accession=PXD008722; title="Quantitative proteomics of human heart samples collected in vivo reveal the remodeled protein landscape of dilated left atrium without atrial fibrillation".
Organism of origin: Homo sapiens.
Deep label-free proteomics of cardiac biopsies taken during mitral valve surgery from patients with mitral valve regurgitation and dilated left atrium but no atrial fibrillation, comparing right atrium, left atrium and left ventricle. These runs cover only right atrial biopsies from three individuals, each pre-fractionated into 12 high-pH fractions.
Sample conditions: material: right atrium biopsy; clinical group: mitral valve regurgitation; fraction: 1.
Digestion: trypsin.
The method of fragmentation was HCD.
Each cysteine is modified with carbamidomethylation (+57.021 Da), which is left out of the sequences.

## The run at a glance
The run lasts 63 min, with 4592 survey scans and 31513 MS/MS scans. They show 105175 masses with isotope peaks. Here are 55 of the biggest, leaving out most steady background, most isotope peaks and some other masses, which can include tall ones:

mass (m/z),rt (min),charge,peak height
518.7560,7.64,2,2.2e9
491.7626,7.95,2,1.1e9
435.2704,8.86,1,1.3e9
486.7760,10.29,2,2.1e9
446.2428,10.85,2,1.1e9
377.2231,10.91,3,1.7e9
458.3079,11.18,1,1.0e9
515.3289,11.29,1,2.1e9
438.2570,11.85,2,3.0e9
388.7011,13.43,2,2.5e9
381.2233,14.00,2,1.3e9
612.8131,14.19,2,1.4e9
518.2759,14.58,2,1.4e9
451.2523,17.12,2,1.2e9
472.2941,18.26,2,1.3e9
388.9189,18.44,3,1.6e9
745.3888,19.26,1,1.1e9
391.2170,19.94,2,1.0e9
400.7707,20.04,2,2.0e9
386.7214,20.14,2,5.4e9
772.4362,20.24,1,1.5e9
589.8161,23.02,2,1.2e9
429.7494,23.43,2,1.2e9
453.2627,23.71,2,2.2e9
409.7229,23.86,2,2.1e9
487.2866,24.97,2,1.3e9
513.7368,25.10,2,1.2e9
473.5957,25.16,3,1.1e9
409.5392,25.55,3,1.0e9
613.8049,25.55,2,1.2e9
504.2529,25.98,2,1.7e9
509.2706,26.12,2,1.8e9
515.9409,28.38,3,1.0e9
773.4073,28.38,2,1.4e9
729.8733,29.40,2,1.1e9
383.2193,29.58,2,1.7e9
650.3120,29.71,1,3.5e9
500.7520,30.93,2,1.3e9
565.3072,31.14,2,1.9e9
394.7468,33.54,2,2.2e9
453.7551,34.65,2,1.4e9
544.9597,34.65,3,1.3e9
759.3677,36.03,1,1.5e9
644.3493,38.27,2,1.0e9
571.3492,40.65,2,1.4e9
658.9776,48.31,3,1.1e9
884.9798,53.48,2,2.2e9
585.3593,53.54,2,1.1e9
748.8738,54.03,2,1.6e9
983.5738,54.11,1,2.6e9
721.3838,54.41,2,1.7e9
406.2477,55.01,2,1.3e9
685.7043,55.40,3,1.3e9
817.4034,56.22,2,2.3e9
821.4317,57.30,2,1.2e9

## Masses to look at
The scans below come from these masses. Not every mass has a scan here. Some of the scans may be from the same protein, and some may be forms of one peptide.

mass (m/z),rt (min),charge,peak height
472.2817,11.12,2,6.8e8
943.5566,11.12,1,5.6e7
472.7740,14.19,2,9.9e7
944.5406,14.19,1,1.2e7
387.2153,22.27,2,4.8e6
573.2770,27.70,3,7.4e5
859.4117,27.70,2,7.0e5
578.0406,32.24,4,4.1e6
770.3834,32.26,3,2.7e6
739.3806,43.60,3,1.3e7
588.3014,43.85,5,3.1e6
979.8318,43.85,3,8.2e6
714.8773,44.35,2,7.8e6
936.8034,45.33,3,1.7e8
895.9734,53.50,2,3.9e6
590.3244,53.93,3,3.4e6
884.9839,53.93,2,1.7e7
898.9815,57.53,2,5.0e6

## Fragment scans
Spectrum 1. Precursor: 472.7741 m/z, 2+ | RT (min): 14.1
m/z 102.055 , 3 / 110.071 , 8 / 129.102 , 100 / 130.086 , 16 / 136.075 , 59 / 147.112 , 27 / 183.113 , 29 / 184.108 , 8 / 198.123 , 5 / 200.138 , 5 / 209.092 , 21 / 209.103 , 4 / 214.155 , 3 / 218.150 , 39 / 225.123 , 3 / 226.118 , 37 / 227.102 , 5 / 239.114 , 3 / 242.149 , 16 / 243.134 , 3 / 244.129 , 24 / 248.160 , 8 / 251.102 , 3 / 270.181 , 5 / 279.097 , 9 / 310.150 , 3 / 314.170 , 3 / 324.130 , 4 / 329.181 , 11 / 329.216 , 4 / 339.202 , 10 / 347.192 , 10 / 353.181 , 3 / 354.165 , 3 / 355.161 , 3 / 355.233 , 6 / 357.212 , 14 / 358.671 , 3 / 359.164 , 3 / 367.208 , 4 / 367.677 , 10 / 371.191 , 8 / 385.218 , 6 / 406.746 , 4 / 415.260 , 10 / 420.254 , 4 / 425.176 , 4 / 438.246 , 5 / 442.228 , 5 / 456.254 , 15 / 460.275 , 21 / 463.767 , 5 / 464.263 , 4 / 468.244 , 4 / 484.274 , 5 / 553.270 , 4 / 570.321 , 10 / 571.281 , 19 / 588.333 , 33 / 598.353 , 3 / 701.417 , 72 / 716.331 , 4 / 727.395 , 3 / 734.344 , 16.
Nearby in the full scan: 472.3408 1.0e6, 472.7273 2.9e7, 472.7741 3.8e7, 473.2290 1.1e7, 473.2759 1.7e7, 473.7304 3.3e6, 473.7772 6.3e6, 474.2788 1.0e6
Peak assignments:
147.112	y(1) +K
218.150	y(2) +A
347.192	y(3) +E
460.275	y(4) +L
588.333	y(5) +Q
701.417	y(6) +I
415.260	y(7)^2 +K
244.129	b(2) +N[Deamidated]K
357.212	b(3) +I
598.353	b(5) +QL
727.395	b(6) +E
129.102	y(1)-H2O
130.086	y(1)-NH3
200.138	y(2)-H2O
329.181	y(3)-H2O
570.321	y(5)-H2O
406.746	y(7)-NH3^2
226.118	b(2)-H2O
227.102	b(2)-NH3
339.202	b(3)-H2O
468.244	b(4)-NH3
329.216	a(3)
463.767	precursor-H2O^2
464.263	precursor-NH3^2
214.155	IQ-CO internal
225.123	LE-H2O internal
242.149	IQ internal
243.134	LE internal
314.170	LEA internal
353.181	QLE-H2O internal
355.233	IQL internal
371.191	QLE internal
442.228	QLEA internal
484.274	IQLE internal
102.055	immonium E
Sequence: N[Deamidated]KIQLEAK (99%)

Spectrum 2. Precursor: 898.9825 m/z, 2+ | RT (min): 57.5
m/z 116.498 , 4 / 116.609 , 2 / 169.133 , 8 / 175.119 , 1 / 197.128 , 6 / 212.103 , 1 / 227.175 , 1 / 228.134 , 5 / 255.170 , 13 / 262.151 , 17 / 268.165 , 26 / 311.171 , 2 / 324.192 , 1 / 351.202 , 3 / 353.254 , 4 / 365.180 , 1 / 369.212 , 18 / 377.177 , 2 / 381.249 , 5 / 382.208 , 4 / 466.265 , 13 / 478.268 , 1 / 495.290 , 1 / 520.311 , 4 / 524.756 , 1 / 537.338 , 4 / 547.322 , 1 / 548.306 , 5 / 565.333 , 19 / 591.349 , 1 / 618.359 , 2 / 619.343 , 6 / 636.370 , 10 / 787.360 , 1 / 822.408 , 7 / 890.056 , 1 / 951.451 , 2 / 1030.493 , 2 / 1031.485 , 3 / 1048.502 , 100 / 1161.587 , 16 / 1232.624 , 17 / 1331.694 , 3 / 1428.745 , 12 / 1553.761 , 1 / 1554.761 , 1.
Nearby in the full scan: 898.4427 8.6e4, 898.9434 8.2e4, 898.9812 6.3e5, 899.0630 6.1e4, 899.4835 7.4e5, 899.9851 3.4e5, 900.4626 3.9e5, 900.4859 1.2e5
Peak assignments:
175.119	y(1) +R
262.151	y(2) +S
377.177	y(3) +D
822.408	y(7)
951.451	y(8) +E
1048.502	y(9) +P
524.756	y(9)^2
1161.587	y(10) +I
1232.624	y(11) +A
1331.694	y(12) +V
1428.745	y(13) +P
255.170	b(2) +[Formyl]-IL
369.212	b(3) +N
466.265	b(4) +P
565.333	b(5) +V
636.370	b(6) +A
1030.493	y(9)-H2O
1031.485	y(9)-NH3
351.202	b(3)-H2O
547.322	b(5)-H2O
548.306	b(5)-NH3
618.359	b(6)-H2O
619.343	b(6)-NH3
227.175	a(2)
537.338	a(5)
169.133	PV-CO internal
197.128	PV internal
212.103	NP internal
228.134	LN internal
268.165	PVA internal
311.171	NPV internal
381.249	PVAI internal
382.208	NPVA internal
Sequence: [Formyl]-ILNPVAIPEGQFIDSR (60%)

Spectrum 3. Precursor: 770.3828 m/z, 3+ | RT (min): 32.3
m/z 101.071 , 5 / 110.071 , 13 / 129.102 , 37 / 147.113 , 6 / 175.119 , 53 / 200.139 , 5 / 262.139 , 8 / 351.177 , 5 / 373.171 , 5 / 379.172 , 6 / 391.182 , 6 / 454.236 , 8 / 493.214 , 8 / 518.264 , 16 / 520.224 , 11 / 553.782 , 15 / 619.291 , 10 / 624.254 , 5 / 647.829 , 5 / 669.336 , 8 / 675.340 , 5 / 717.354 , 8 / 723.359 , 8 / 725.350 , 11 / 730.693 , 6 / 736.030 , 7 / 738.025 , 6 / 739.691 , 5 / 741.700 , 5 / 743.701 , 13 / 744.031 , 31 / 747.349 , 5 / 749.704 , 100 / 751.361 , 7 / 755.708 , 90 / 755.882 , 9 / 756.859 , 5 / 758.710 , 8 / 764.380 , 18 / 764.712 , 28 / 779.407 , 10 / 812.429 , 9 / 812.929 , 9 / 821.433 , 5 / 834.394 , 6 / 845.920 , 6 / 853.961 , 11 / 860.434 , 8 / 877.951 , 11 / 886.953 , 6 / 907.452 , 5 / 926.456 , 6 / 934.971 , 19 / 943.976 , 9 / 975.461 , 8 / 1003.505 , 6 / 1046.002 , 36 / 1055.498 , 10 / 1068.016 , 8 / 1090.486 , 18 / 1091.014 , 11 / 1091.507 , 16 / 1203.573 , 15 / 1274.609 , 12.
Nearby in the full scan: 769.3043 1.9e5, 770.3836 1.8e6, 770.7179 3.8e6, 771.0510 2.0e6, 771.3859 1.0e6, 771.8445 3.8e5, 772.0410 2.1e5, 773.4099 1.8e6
Peak assignments:
147.113	y(1) +K
262.139	y(2) +D
391.182	y(3) +E
520.224	y(4) +E
619.291	y(5) +V
747.349	y(6) +Q
860.434	y(7) +L
975.461	y(8) +D
1090.486	y(9) +D
1203.573	y(10) +L
1274.609	y(11) +A
834.394	y(14)^2 +HQQ
1055.498	y(18)^2
1091.014	y(19)^2 +A
200.139	b(2) +KA
779.407	b(7)
454.236	b(8)^2 +Q
518.264	b(9)^2 +Q
553.782	b(10)^2 +A
725.350	b(13)^2 +LDD
845.920	b(15)^2 +LQ
129.102	y(1)-H2O
373.171	y(3)-H2O
756.859	y(13)-H2O^2
764.380	precursor-H2O^3
101.071	immonium Q
110.071	immonium H
764.712	precursor-H2O^3 isotope
1091.507	y(19)^2 isotope
Sequence: KALQ[Deamidated]EAHQQALDDLQVEEDK (95%)

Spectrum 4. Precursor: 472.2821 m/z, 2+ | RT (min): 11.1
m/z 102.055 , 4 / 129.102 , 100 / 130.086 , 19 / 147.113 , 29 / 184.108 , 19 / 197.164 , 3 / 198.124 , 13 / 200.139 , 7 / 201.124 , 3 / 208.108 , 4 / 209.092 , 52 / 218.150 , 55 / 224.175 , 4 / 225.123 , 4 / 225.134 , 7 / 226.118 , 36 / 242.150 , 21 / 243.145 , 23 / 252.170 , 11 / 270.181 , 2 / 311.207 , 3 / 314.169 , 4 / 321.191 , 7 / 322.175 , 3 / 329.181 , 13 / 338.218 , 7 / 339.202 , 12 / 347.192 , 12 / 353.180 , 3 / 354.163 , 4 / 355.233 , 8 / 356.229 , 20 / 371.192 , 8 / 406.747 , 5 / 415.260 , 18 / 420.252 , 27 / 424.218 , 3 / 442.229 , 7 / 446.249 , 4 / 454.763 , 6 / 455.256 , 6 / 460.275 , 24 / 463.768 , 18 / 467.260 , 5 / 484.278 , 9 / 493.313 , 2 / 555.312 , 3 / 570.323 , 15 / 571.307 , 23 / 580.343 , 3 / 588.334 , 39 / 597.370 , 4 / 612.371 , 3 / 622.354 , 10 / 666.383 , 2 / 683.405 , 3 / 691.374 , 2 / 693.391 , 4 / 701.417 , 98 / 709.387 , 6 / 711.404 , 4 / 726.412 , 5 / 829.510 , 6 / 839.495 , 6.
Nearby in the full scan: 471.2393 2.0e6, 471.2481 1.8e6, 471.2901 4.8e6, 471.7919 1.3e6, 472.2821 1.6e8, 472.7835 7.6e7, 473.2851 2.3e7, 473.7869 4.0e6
Relative to scan 1, the neutral mass is about 0.98 Da lighter. Recurring here: that scan's y(1), y(2), y(3), y(4), y(5), y(6) and y(7)^2. Shifted by that mass: scan 1's b(2) to 243.145, b(3) to 356.229, b(5) to 597.370, b(6) to 726.412.
Peak assignments:
147.113	y(1) +K
218.150	y(2) +A
347.192	y(3) +E
460.275	y(4) +L
588.334	y(5) +Q
701.417	y(6) +I
829.510	y(7) +K
415.260	y(7)^2
243.145	b(2) +NK
356.229	b(3) +I
597.370	b(5) +QL
726.412	b(6) +E
129.102	y(1)-H2O
130.086	y(1)-NH3
200.139	y(2)-H2O
201.124	y(2)-NH3
329.181	y(3)-H2O
570.323	y(5)-H2O
571.307	y(5)-NH3
683.405	y(6)-H2O
406.747	y(7)-NH3^2
225.134	b(2)-H2O
226.118	b(2)-NH3
338.218	b(3)-H2O
339.202	b(3)-NH3
467.260	b(4)-NH3
580.343	b(5)-NH3
709.387	b(6)-NH3
463.768	precursor-NH3^2
242.150	IQ internal
314.169	LEA internal
353.180	QLE-H2O internal
355.233	IQL internal
371.192	QLE internal
442.229	QLEA internal
484.278	IQLE internal
102.055	immonium E
Sequence: NKIQLEAK (99%)

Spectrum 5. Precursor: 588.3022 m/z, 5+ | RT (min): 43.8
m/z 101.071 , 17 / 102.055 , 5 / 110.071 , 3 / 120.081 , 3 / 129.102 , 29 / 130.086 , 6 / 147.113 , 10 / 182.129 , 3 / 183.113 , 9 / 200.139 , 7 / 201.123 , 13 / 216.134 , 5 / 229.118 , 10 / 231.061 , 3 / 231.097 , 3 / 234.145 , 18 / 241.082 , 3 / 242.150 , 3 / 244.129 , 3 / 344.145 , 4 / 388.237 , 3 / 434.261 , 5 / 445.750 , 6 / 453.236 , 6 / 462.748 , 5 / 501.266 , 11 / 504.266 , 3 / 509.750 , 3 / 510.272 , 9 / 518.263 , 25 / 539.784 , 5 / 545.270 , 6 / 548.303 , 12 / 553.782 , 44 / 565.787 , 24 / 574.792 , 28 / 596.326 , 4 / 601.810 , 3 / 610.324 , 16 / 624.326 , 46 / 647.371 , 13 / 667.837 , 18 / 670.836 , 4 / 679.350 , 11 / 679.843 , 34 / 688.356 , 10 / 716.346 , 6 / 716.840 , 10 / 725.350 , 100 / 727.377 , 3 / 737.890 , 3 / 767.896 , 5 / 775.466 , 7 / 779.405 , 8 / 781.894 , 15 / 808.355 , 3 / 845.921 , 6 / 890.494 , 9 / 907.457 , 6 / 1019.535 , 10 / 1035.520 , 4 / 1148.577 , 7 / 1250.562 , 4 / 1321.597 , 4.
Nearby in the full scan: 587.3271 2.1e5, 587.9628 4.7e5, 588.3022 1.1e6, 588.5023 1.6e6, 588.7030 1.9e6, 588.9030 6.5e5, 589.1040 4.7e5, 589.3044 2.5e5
Compared with scan 3, the neutral mass is about 628.35 Da heavier. Recurring here: that scan's b(2), b(7), b(9)^2, b(10)^2, b(13)^2, b(15)^2 and y(1). Moved by the same mass: scan 3's y(2) to 890.494 (y(8) here), y(3) to 1019.535 (y(9) here), y(4) to 1148.577 (y(10) here).
Peak assignments:
147.113	y(1) +K
234.145	y(2) +S
434.261	y(4) +SL
548.303	y(5) +N
647.371	y(6) +V
775.466	y(7) +K
388.237	y(7)^2
890.494	y(8) +D
445.750	y(8)^2
1019.535	y(9) +E
510.272	y(9)^2
1148.577	y(10) +E
574.792	y(10)^2
624.326	y(11)^2 +V
688.356	y(12)^2 +Q
200.139	b(2) +KA
779.405	b(7)
907.457	b(8) +Q
1035.520	b(9) +Q
518.263	b(9)^2
553.782	b(10)^2 +A
610.324	b(11)^2 +L
667.837	b(12)^2 +D
725.350	b(13)^2 +D
781.894	b(14)^2 +L
845.921	b(15)^2 +Q
129.102	y(1)-H2O
130.086	y(1)-NH3
216.134	y(2)-H2O
501.266	y(9)-H2O^2
565.787	y(10)-H2O^2
679.350	y(12)-H2O^2
679.843	y(12)-NH3^2
182.129	b(2)-H2O
183.113	b(2)-NH3
509.750	b(9)-NH3^2
545.270	b(10)-NH3^2
601.810	b(11)-NH3^2
716.346	b(13)-H2O^2
716.840	b(13)-NH3^2
201.123	SL internal
229.118	LD internal
231.061	DD internal
242.150	LQ internal
244.129	DK internal
344.145	LDD internal
101.071	immonium Q
102.055	immonium E
110.071	immonium H
Sequence: KALQ[Deamidated]EAHQQALDDLQVEEDKVNSLSK (85%); alternatively KALQEAHQ[Deamidated]QALDDLQVEEDKVNSLSK (5%)

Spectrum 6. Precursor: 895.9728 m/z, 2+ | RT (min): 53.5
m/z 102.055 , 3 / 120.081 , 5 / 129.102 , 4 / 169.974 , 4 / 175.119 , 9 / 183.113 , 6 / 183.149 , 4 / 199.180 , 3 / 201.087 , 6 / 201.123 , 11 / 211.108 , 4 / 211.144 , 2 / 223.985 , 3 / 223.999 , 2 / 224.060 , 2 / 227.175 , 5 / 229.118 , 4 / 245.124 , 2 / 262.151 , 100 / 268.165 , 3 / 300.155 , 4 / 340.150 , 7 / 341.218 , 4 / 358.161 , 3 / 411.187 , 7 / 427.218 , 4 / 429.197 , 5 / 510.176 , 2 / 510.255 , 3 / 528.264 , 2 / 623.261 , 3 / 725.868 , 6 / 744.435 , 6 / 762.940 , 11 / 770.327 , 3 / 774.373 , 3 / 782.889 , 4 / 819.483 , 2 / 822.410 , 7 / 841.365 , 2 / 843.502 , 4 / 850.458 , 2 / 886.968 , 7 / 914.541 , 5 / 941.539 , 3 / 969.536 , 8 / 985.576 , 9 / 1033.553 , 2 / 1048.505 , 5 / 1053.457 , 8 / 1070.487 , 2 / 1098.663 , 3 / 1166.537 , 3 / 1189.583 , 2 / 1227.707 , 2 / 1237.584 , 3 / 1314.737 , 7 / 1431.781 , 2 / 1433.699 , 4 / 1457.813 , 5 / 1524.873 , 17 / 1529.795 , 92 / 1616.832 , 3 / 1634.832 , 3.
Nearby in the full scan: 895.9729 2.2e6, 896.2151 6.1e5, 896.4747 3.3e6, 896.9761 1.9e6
Peak assignments:
175.119	y(1) +R
262.151	y(2) +S
822.410	y(7)
1070.487	y(9) +PE[Cation:Na]
725.868	y(13)^2
782.889	y(14)^2 +N
227.175	b(2) +IL
341.218	b(3) +N
969.536	b(9)
1529.795	b(14)
1616.832	b(15) +S
245.124	y(2)-NH3
1053.457	y(9)-NH3
1166.537	y(10)-NH3
1237.584	y(11)-NH3
1433.699	y(13)-NH3
774.373	y(14)-NH3^2
199.180	a(2)
941.539	a(9)
886.968	precursor-H2O^2
183.149	IP-CO internal
201.123	ID-CO internal
211.144	IP internal
229.118	ID internal
268.165	PVA internal
120.081	immonium F
Sequence: ILNPVAIPEGQFIDSR with a sodium ion in place of a proton (+21.982 Da); the site is not settled (40%)

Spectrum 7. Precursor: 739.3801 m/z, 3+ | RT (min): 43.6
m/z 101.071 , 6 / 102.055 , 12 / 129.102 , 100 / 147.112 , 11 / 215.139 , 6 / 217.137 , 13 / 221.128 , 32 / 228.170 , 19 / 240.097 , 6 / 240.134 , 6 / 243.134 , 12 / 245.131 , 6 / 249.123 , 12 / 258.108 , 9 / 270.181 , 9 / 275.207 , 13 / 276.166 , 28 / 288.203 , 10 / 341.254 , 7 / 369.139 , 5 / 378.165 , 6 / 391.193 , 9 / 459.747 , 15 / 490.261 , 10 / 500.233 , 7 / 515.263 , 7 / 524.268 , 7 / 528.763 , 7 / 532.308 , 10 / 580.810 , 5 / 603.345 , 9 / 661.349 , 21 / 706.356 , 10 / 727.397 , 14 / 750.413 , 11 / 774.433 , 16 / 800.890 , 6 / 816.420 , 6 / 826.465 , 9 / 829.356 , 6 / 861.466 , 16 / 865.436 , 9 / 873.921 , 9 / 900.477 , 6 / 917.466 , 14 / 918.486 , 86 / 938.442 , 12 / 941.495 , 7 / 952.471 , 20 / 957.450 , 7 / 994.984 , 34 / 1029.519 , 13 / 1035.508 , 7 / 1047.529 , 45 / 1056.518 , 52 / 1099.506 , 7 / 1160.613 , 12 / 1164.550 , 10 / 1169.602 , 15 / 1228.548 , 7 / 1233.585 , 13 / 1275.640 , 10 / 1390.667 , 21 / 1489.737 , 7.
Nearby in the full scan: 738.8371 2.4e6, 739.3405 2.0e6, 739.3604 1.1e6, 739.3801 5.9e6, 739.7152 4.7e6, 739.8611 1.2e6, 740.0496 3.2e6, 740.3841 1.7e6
Peak assignments:
147.112	y(1) +K
275.207	y(2) +K
532.308	y(4) +QE
661.349	y(5) +E
774.433	y(6) +L
861.466	y(7) +S
918.486	y(8) +G
459.747	y(8)^2
1047.529	y(9) +E
524.268	y(9)^2
1160.613	y(10) +L
580.810	y(10)^2
1275.640	y(11) +D
1390.667	y(12) +D
1489.737	y(13) +V
873.921	y(15)^2 +Q[Deamidated]Q
938.442	y(16)^2 +E
994.984	y(17)^2 +L
706.356	y(18)^3 +K
228.170	b(2) +VK
341.254	b(3) +L
727.397	b(6) +EQ[Deamidated]Q
826.465	b(7) +V
941.495	b(8) +D
1056.518	b(9) +D
528.763	b(9)^2
1169.602	b(10) +L
1035.508	b(18)^2
129.102	y(1)-H2O
900.477	y(8)-H2O
1029.519	y(9)-H2O
515.263	y(9)-H2O^2
800.890	y(14)-NH3^2
215.139	LE-CO internal
243.134	LE internal
258.108	Q[Deamidated]Q internal
500.233	LEQ[Deamidated]Q internal
101.071	immonium Q
102.055	immonium E
Sequence: VKLEQ[Deamidated]QVDDLEGSLEQEKK (55%); alternatively VKLEQQ[Deamidated]VDDLEGSLEQEKK (45%)

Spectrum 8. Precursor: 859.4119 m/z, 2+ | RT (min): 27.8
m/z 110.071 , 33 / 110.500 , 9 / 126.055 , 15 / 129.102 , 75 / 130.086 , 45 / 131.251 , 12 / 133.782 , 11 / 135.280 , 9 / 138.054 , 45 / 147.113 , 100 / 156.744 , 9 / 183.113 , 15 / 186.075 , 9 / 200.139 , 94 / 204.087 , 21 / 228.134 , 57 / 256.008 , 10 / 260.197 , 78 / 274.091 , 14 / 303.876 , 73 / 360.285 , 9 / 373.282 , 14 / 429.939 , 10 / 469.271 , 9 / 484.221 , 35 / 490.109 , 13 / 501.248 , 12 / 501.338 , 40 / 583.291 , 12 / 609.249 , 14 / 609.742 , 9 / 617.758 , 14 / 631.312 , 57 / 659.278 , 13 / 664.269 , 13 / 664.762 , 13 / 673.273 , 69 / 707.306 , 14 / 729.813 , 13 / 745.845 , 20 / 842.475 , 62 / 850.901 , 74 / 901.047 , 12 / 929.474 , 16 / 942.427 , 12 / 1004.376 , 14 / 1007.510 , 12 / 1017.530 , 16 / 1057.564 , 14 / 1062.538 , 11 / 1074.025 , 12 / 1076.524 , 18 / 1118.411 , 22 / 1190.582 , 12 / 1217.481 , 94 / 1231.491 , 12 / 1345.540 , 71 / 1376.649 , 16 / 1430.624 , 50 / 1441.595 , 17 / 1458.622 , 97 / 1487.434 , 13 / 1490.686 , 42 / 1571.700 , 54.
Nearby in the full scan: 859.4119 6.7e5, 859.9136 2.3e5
Peak assignments:
147.113	y(1) +K
260.197	y(2) +I
373.282	y(3) +L
501.338	y(4) +Q
1190.582	y(9)
631.312	y(10)^2 +A
1376.649	y(11) +D
1490.686	y(12) +N
745.845	y(12)^2
228.134	b(2) +NL
942.427	b(8)
1217.481	b(10) +CD
609.249	b(10)^2
1345.540	b(11) +Q
673.273	b(11)^2
1458.622	b(12) +L
729.813	b(12)^2
1571.700	b(13) +I
129.102	y(1)-H2O
130.086	y(1)-NH3
664.269	b(11)-H2O^2
664.762	b(11)-NH3^2
1441.595	b(12)-NH3
200.139	a(2)
1430.624	a(12)
850.901	precursor-NH3^2
Sequence: NLNDAEERCDQLIK (99%)

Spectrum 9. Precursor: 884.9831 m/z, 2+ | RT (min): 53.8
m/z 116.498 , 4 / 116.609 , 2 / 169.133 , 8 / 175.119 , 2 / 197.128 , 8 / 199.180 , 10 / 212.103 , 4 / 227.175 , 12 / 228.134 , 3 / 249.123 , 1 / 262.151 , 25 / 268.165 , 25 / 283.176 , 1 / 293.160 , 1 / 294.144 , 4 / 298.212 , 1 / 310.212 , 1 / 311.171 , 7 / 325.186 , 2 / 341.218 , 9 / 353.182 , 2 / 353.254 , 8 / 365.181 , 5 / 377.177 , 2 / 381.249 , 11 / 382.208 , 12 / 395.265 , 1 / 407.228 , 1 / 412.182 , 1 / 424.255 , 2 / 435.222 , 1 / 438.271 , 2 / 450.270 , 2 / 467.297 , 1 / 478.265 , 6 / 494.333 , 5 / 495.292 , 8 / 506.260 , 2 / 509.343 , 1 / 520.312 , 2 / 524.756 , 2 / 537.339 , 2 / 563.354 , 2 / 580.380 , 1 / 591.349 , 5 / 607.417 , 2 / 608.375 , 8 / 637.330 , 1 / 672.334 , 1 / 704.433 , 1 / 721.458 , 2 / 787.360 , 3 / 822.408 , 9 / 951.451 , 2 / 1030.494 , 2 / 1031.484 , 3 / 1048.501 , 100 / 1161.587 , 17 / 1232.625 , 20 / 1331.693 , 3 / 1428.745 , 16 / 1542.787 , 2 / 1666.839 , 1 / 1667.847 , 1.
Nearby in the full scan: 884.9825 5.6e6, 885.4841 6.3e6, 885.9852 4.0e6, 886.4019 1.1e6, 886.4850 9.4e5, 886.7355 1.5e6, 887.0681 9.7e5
Peak assignments:
175.119	y(1) +R
262.151	y(2) +S
377.177	y(3) +D
637.330	y(5) +FI
822.408	y(7) +GQ
951.451	y(8) +E
1048.501	y(9) +P
524.756	y(9)^2
1161.587	y(10) +I
1232.625	y(11) +A
1331.693	y(12) +V
1428.745	y(13) +P
1542.787	y(14) +N
227.175	b(2) +IL
341.218	b(3) +N
438.271	b(4) +P
537.339	b(5) +V
608.375	b(6) +A
721.458	b(7) +I
1030.494	y(9)-H2O
1031.484	y(9)-NH3
520.312	b(5)-NH3
591.349	b(6)-NH3
704.433	b(7)-NH3
199.180	a(2)
509.343	a(5)
580.380	a(6)
169.133	PV-CO internal
197.128	PV internal
212.103	NP internal
228.134	LN internal
268.165	PVA internal
311.171	NPV internal
325.186	LNP internal
381.249	PVAI internal
382.208	NPVA internal
412.182	PEGQ internal
424.255	LNPV internal
672.334	PEGQFI internal
Sequence: ILNPVAIPEGQFIDSR (99%)

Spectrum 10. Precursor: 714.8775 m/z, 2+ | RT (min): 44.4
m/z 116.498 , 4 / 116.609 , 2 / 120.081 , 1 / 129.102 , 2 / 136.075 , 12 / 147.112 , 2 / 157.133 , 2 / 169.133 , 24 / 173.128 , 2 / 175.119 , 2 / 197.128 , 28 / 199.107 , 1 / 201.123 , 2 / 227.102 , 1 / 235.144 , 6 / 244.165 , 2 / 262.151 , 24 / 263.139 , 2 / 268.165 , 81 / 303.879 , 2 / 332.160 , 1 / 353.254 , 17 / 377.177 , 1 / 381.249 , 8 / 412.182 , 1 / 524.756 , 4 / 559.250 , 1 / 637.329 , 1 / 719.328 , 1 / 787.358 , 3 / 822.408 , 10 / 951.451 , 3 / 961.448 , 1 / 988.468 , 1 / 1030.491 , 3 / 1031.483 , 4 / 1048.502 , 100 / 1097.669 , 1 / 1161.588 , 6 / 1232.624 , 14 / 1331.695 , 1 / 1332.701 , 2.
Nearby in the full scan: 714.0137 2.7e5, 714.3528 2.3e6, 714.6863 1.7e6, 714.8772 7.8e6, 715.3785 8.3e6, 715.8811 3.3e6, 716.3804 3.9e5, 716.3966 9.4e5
Compared with scan 9, this peptide measures about 340.21 Da lighter. Recurring here: scan 9's y(5), y(7), y(8), y(9), y(9)^2, y(10), y(11) and y(12). Moved by the same mass: that scan's b(5) to 197.128 (b(2) here), b(6) to 268.165 (b(3) here), b(7) to 381.249 (b(4) here).
Peak assignments:
175.119	y(1) +R
262.151	y(2) +S
377.177	y(3) +D
637.329	y(5) +FI
822.408	y(7) +GQ
951.451	y(8) +E
1048.502	y(9) +P
524.756	y(9)^2
1161.588	y(10) +I
1232.624	y(11) +A
1331.695	y(12) +V
197.128	b(2) +PV
268.165	b(3) +A
381.249	b(4) +I
1030.491	y(9)-H2O
1031.483	y(9)-NH3
169.133	a(2)
353.254	a(4)
199.107	PE-CO internal
227.102	PE internal
412.182	PEGQ internal
559.250	PEGQF internal
120.081	immonium F
1332.701	y(12) isotope
Sequence: PVAIPEGQFIDSR (99%)

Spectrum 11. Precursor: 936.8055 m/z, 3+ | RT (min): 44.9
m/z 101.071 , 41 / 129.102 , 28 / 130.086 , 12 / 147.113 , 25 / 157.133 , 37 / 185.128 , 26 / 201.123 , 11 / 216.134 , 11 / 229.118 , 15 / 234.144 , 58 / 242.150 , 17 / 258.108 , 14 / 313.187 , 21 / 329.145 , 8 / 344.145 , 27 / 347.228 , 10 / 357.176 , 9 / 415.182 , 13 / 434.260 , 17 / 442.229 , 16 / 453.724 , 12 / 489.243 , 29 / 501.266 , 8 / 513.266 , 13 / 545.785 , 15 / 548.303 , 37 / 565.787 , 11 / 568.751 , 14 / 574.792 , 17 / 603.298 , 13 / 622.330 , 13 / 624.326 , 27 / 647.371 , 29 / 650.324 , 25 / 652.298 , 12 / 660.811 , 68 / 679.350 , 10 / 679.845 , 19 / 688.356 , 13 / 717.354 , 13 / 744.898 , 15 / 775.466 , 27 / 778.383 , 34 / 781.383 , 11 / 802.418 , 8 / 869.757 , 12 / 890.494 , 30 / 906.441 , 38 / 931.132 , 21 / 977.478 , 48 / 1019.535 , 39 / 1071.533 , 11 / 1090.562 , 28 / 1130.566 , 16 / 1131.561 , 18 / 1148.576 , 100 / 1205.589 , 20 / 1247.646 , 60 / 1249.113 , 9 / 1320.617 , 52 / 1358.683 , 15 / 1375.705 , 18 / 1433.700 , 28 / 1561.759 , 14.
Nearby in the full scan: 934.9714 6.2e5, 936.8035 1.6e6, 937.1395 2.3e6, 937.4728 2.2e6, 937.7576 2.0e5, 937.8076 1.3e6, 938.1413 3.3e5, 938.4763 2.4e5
Against scan 5, this peptide measures about 129.08 Da lighter. Shared peaks include scan 5's y(6), y(7), y(8), y(9), y(10), y(10)^2, y(11)^2 and y(12)^2. Shifted by that mass, divided by the ion's charge: scan 5's b(7) to 650.324 (b(6) here), b(8) to 778.383 (b(7) here), b(9) to 906.441 (b(8) here), b(9)^2 to 453.724 (b(8)^2 here), b(10)^2 to 489.243 (b(9)^2 here).
Peak assignments:
147.113	y(1) +K
234.144	y(2) +S
347.228	y(3) +L
434.260	y(4) +S
548.303	y(5) +N
647.371	y(6) +V
775.466	y(7) +K
890.494	y(8) +D
1019.535	y(9) +E
1148.576	y(10) +E
574.792	y(10)^2
1247.646	y(11) +V
624.326	y(11)^2
1375.705	y(12) +Q
688.356	y(12)^2
744.898	y(13)^2 +L
802.418	y(14)^2 +D
185.128	b(2) +AL
313.187	b(3) +Q
442.229	b(4) +E
513.266	b(5) +A
650.324	b(6) +H
778.383	b(7) +Q
906.441	b(8) +Q
453.724	b(8)^2
977.478	b(9) +A
489.243	b(9)^2
1090.562	b(10) +L
545.785	b(10)^2
1205.589	b(11) +D
603.298	b(11)^2
1320.617	b(12) +D
660.811	b(12)^2
1433.700	b(13) +L
717.354	b(13)^2
1561.759	b(14) +Q
781.383	b(14)^2
129.102	y(1)-H2O
130.086	y(1)-NH3
216.134	y(2)-H2O
501.266	y(9)-H2O^2
1130.566	y(10)-H2O
1131.561	y(10)-NH3
565.787	y(10)-H2O^2
1358.683	y(12)-NH3
679.350	y(12)-H2O^2
679.845	y(12)-NH3^2
1071.533	y(19)-NH3^2
652.298	b(12)-NH3^2
157.133	a(2)
622.330	a(6)
931.132	precursor-NH3^3
201.123	SL internal
229.118	LD internal
242.150	LQ internal
258.108	QE internal
329.145	QEA internal
344.145	LDD internal
357.176	DLQ internal
415.182	ALDD internal
101.071	immonium Q
Sequence: ALQEAHQQALDDLQVEEDKVNSLSK (99%)

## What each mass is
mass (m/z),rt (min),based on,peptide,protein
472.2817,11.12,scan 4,NKIQLEAK,MYH6 (or a close relative)
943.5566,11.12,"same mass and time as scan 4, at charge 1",NKIQLEAK,MYH6 (or a close relative)
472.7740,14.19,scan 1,N[Deamidated]KIQLEAK,MYH6 (or a close relative)
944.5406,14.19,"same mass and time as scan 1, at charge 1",N[Deamidated]KIQLEAK,MYH6 (or a close relative)
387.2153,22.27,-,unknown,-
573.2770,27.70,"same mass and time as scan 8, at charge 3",NLNDAEERCDQLIK,MYH6
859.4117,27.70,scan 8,NLNDAEERCDQLIK,MYH6
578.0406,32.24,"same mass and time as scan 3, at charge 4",KALQ[Deamidated]EAHQQALDDLQVEEDK,MYH6
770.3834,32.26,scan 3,KALQ[Deamidated]EAHQQALDDLQVEEDK,MYH6
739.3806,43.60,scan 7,VKLEQ[Deamidated]QVDDLEGSLEQEKK (site uncertain),MYH6 (or a close relative)
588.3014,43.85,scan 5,KALQ[Deamidated]EAHQQALDDLQVEEDKVNSLSK (site uncertain),MYH6
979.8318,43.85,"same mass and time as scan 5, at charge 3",KALQ[Deamidated]EAHQQALDDLQVEEDKVNSLSK (site uncertain),MYH6
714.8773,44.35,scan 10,PVAIPEGQFIDSR,MYH6
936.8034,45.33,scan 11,ALQEAHQQALDDLQVEEDKVNSLSK,MYH6
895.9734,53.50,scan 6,"ILNPVAIPEGQFIDSR, carrying a sodium ion in place of a proton (+21.982 Da) at an undetermined site (only a guess)","MYH6, if the peptide is right"
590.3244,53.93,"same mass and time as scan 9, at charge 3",ILNPVAIPEGQFIDSR,MYH6
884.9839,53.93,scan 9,ILNPVAIPEGQFIDSR,MYH6
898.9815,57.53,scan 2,[Formyl]-ILNPVAIPEGQFIDSR (uncertain),"MYH6, if the peptide is right"

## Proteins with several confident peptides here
- Scans 1, 3, 4, 5, 7, 8, 9, 10 and 11: 8 peptides of Myosin-6 (MYH6, P13533). These scans cover residues 726-741, 899-920, 999-1024 and 1027-1045 of its 1939 residues. 2 of the peptides could also come from a close relative. Scans 2 and 6 may belong here too.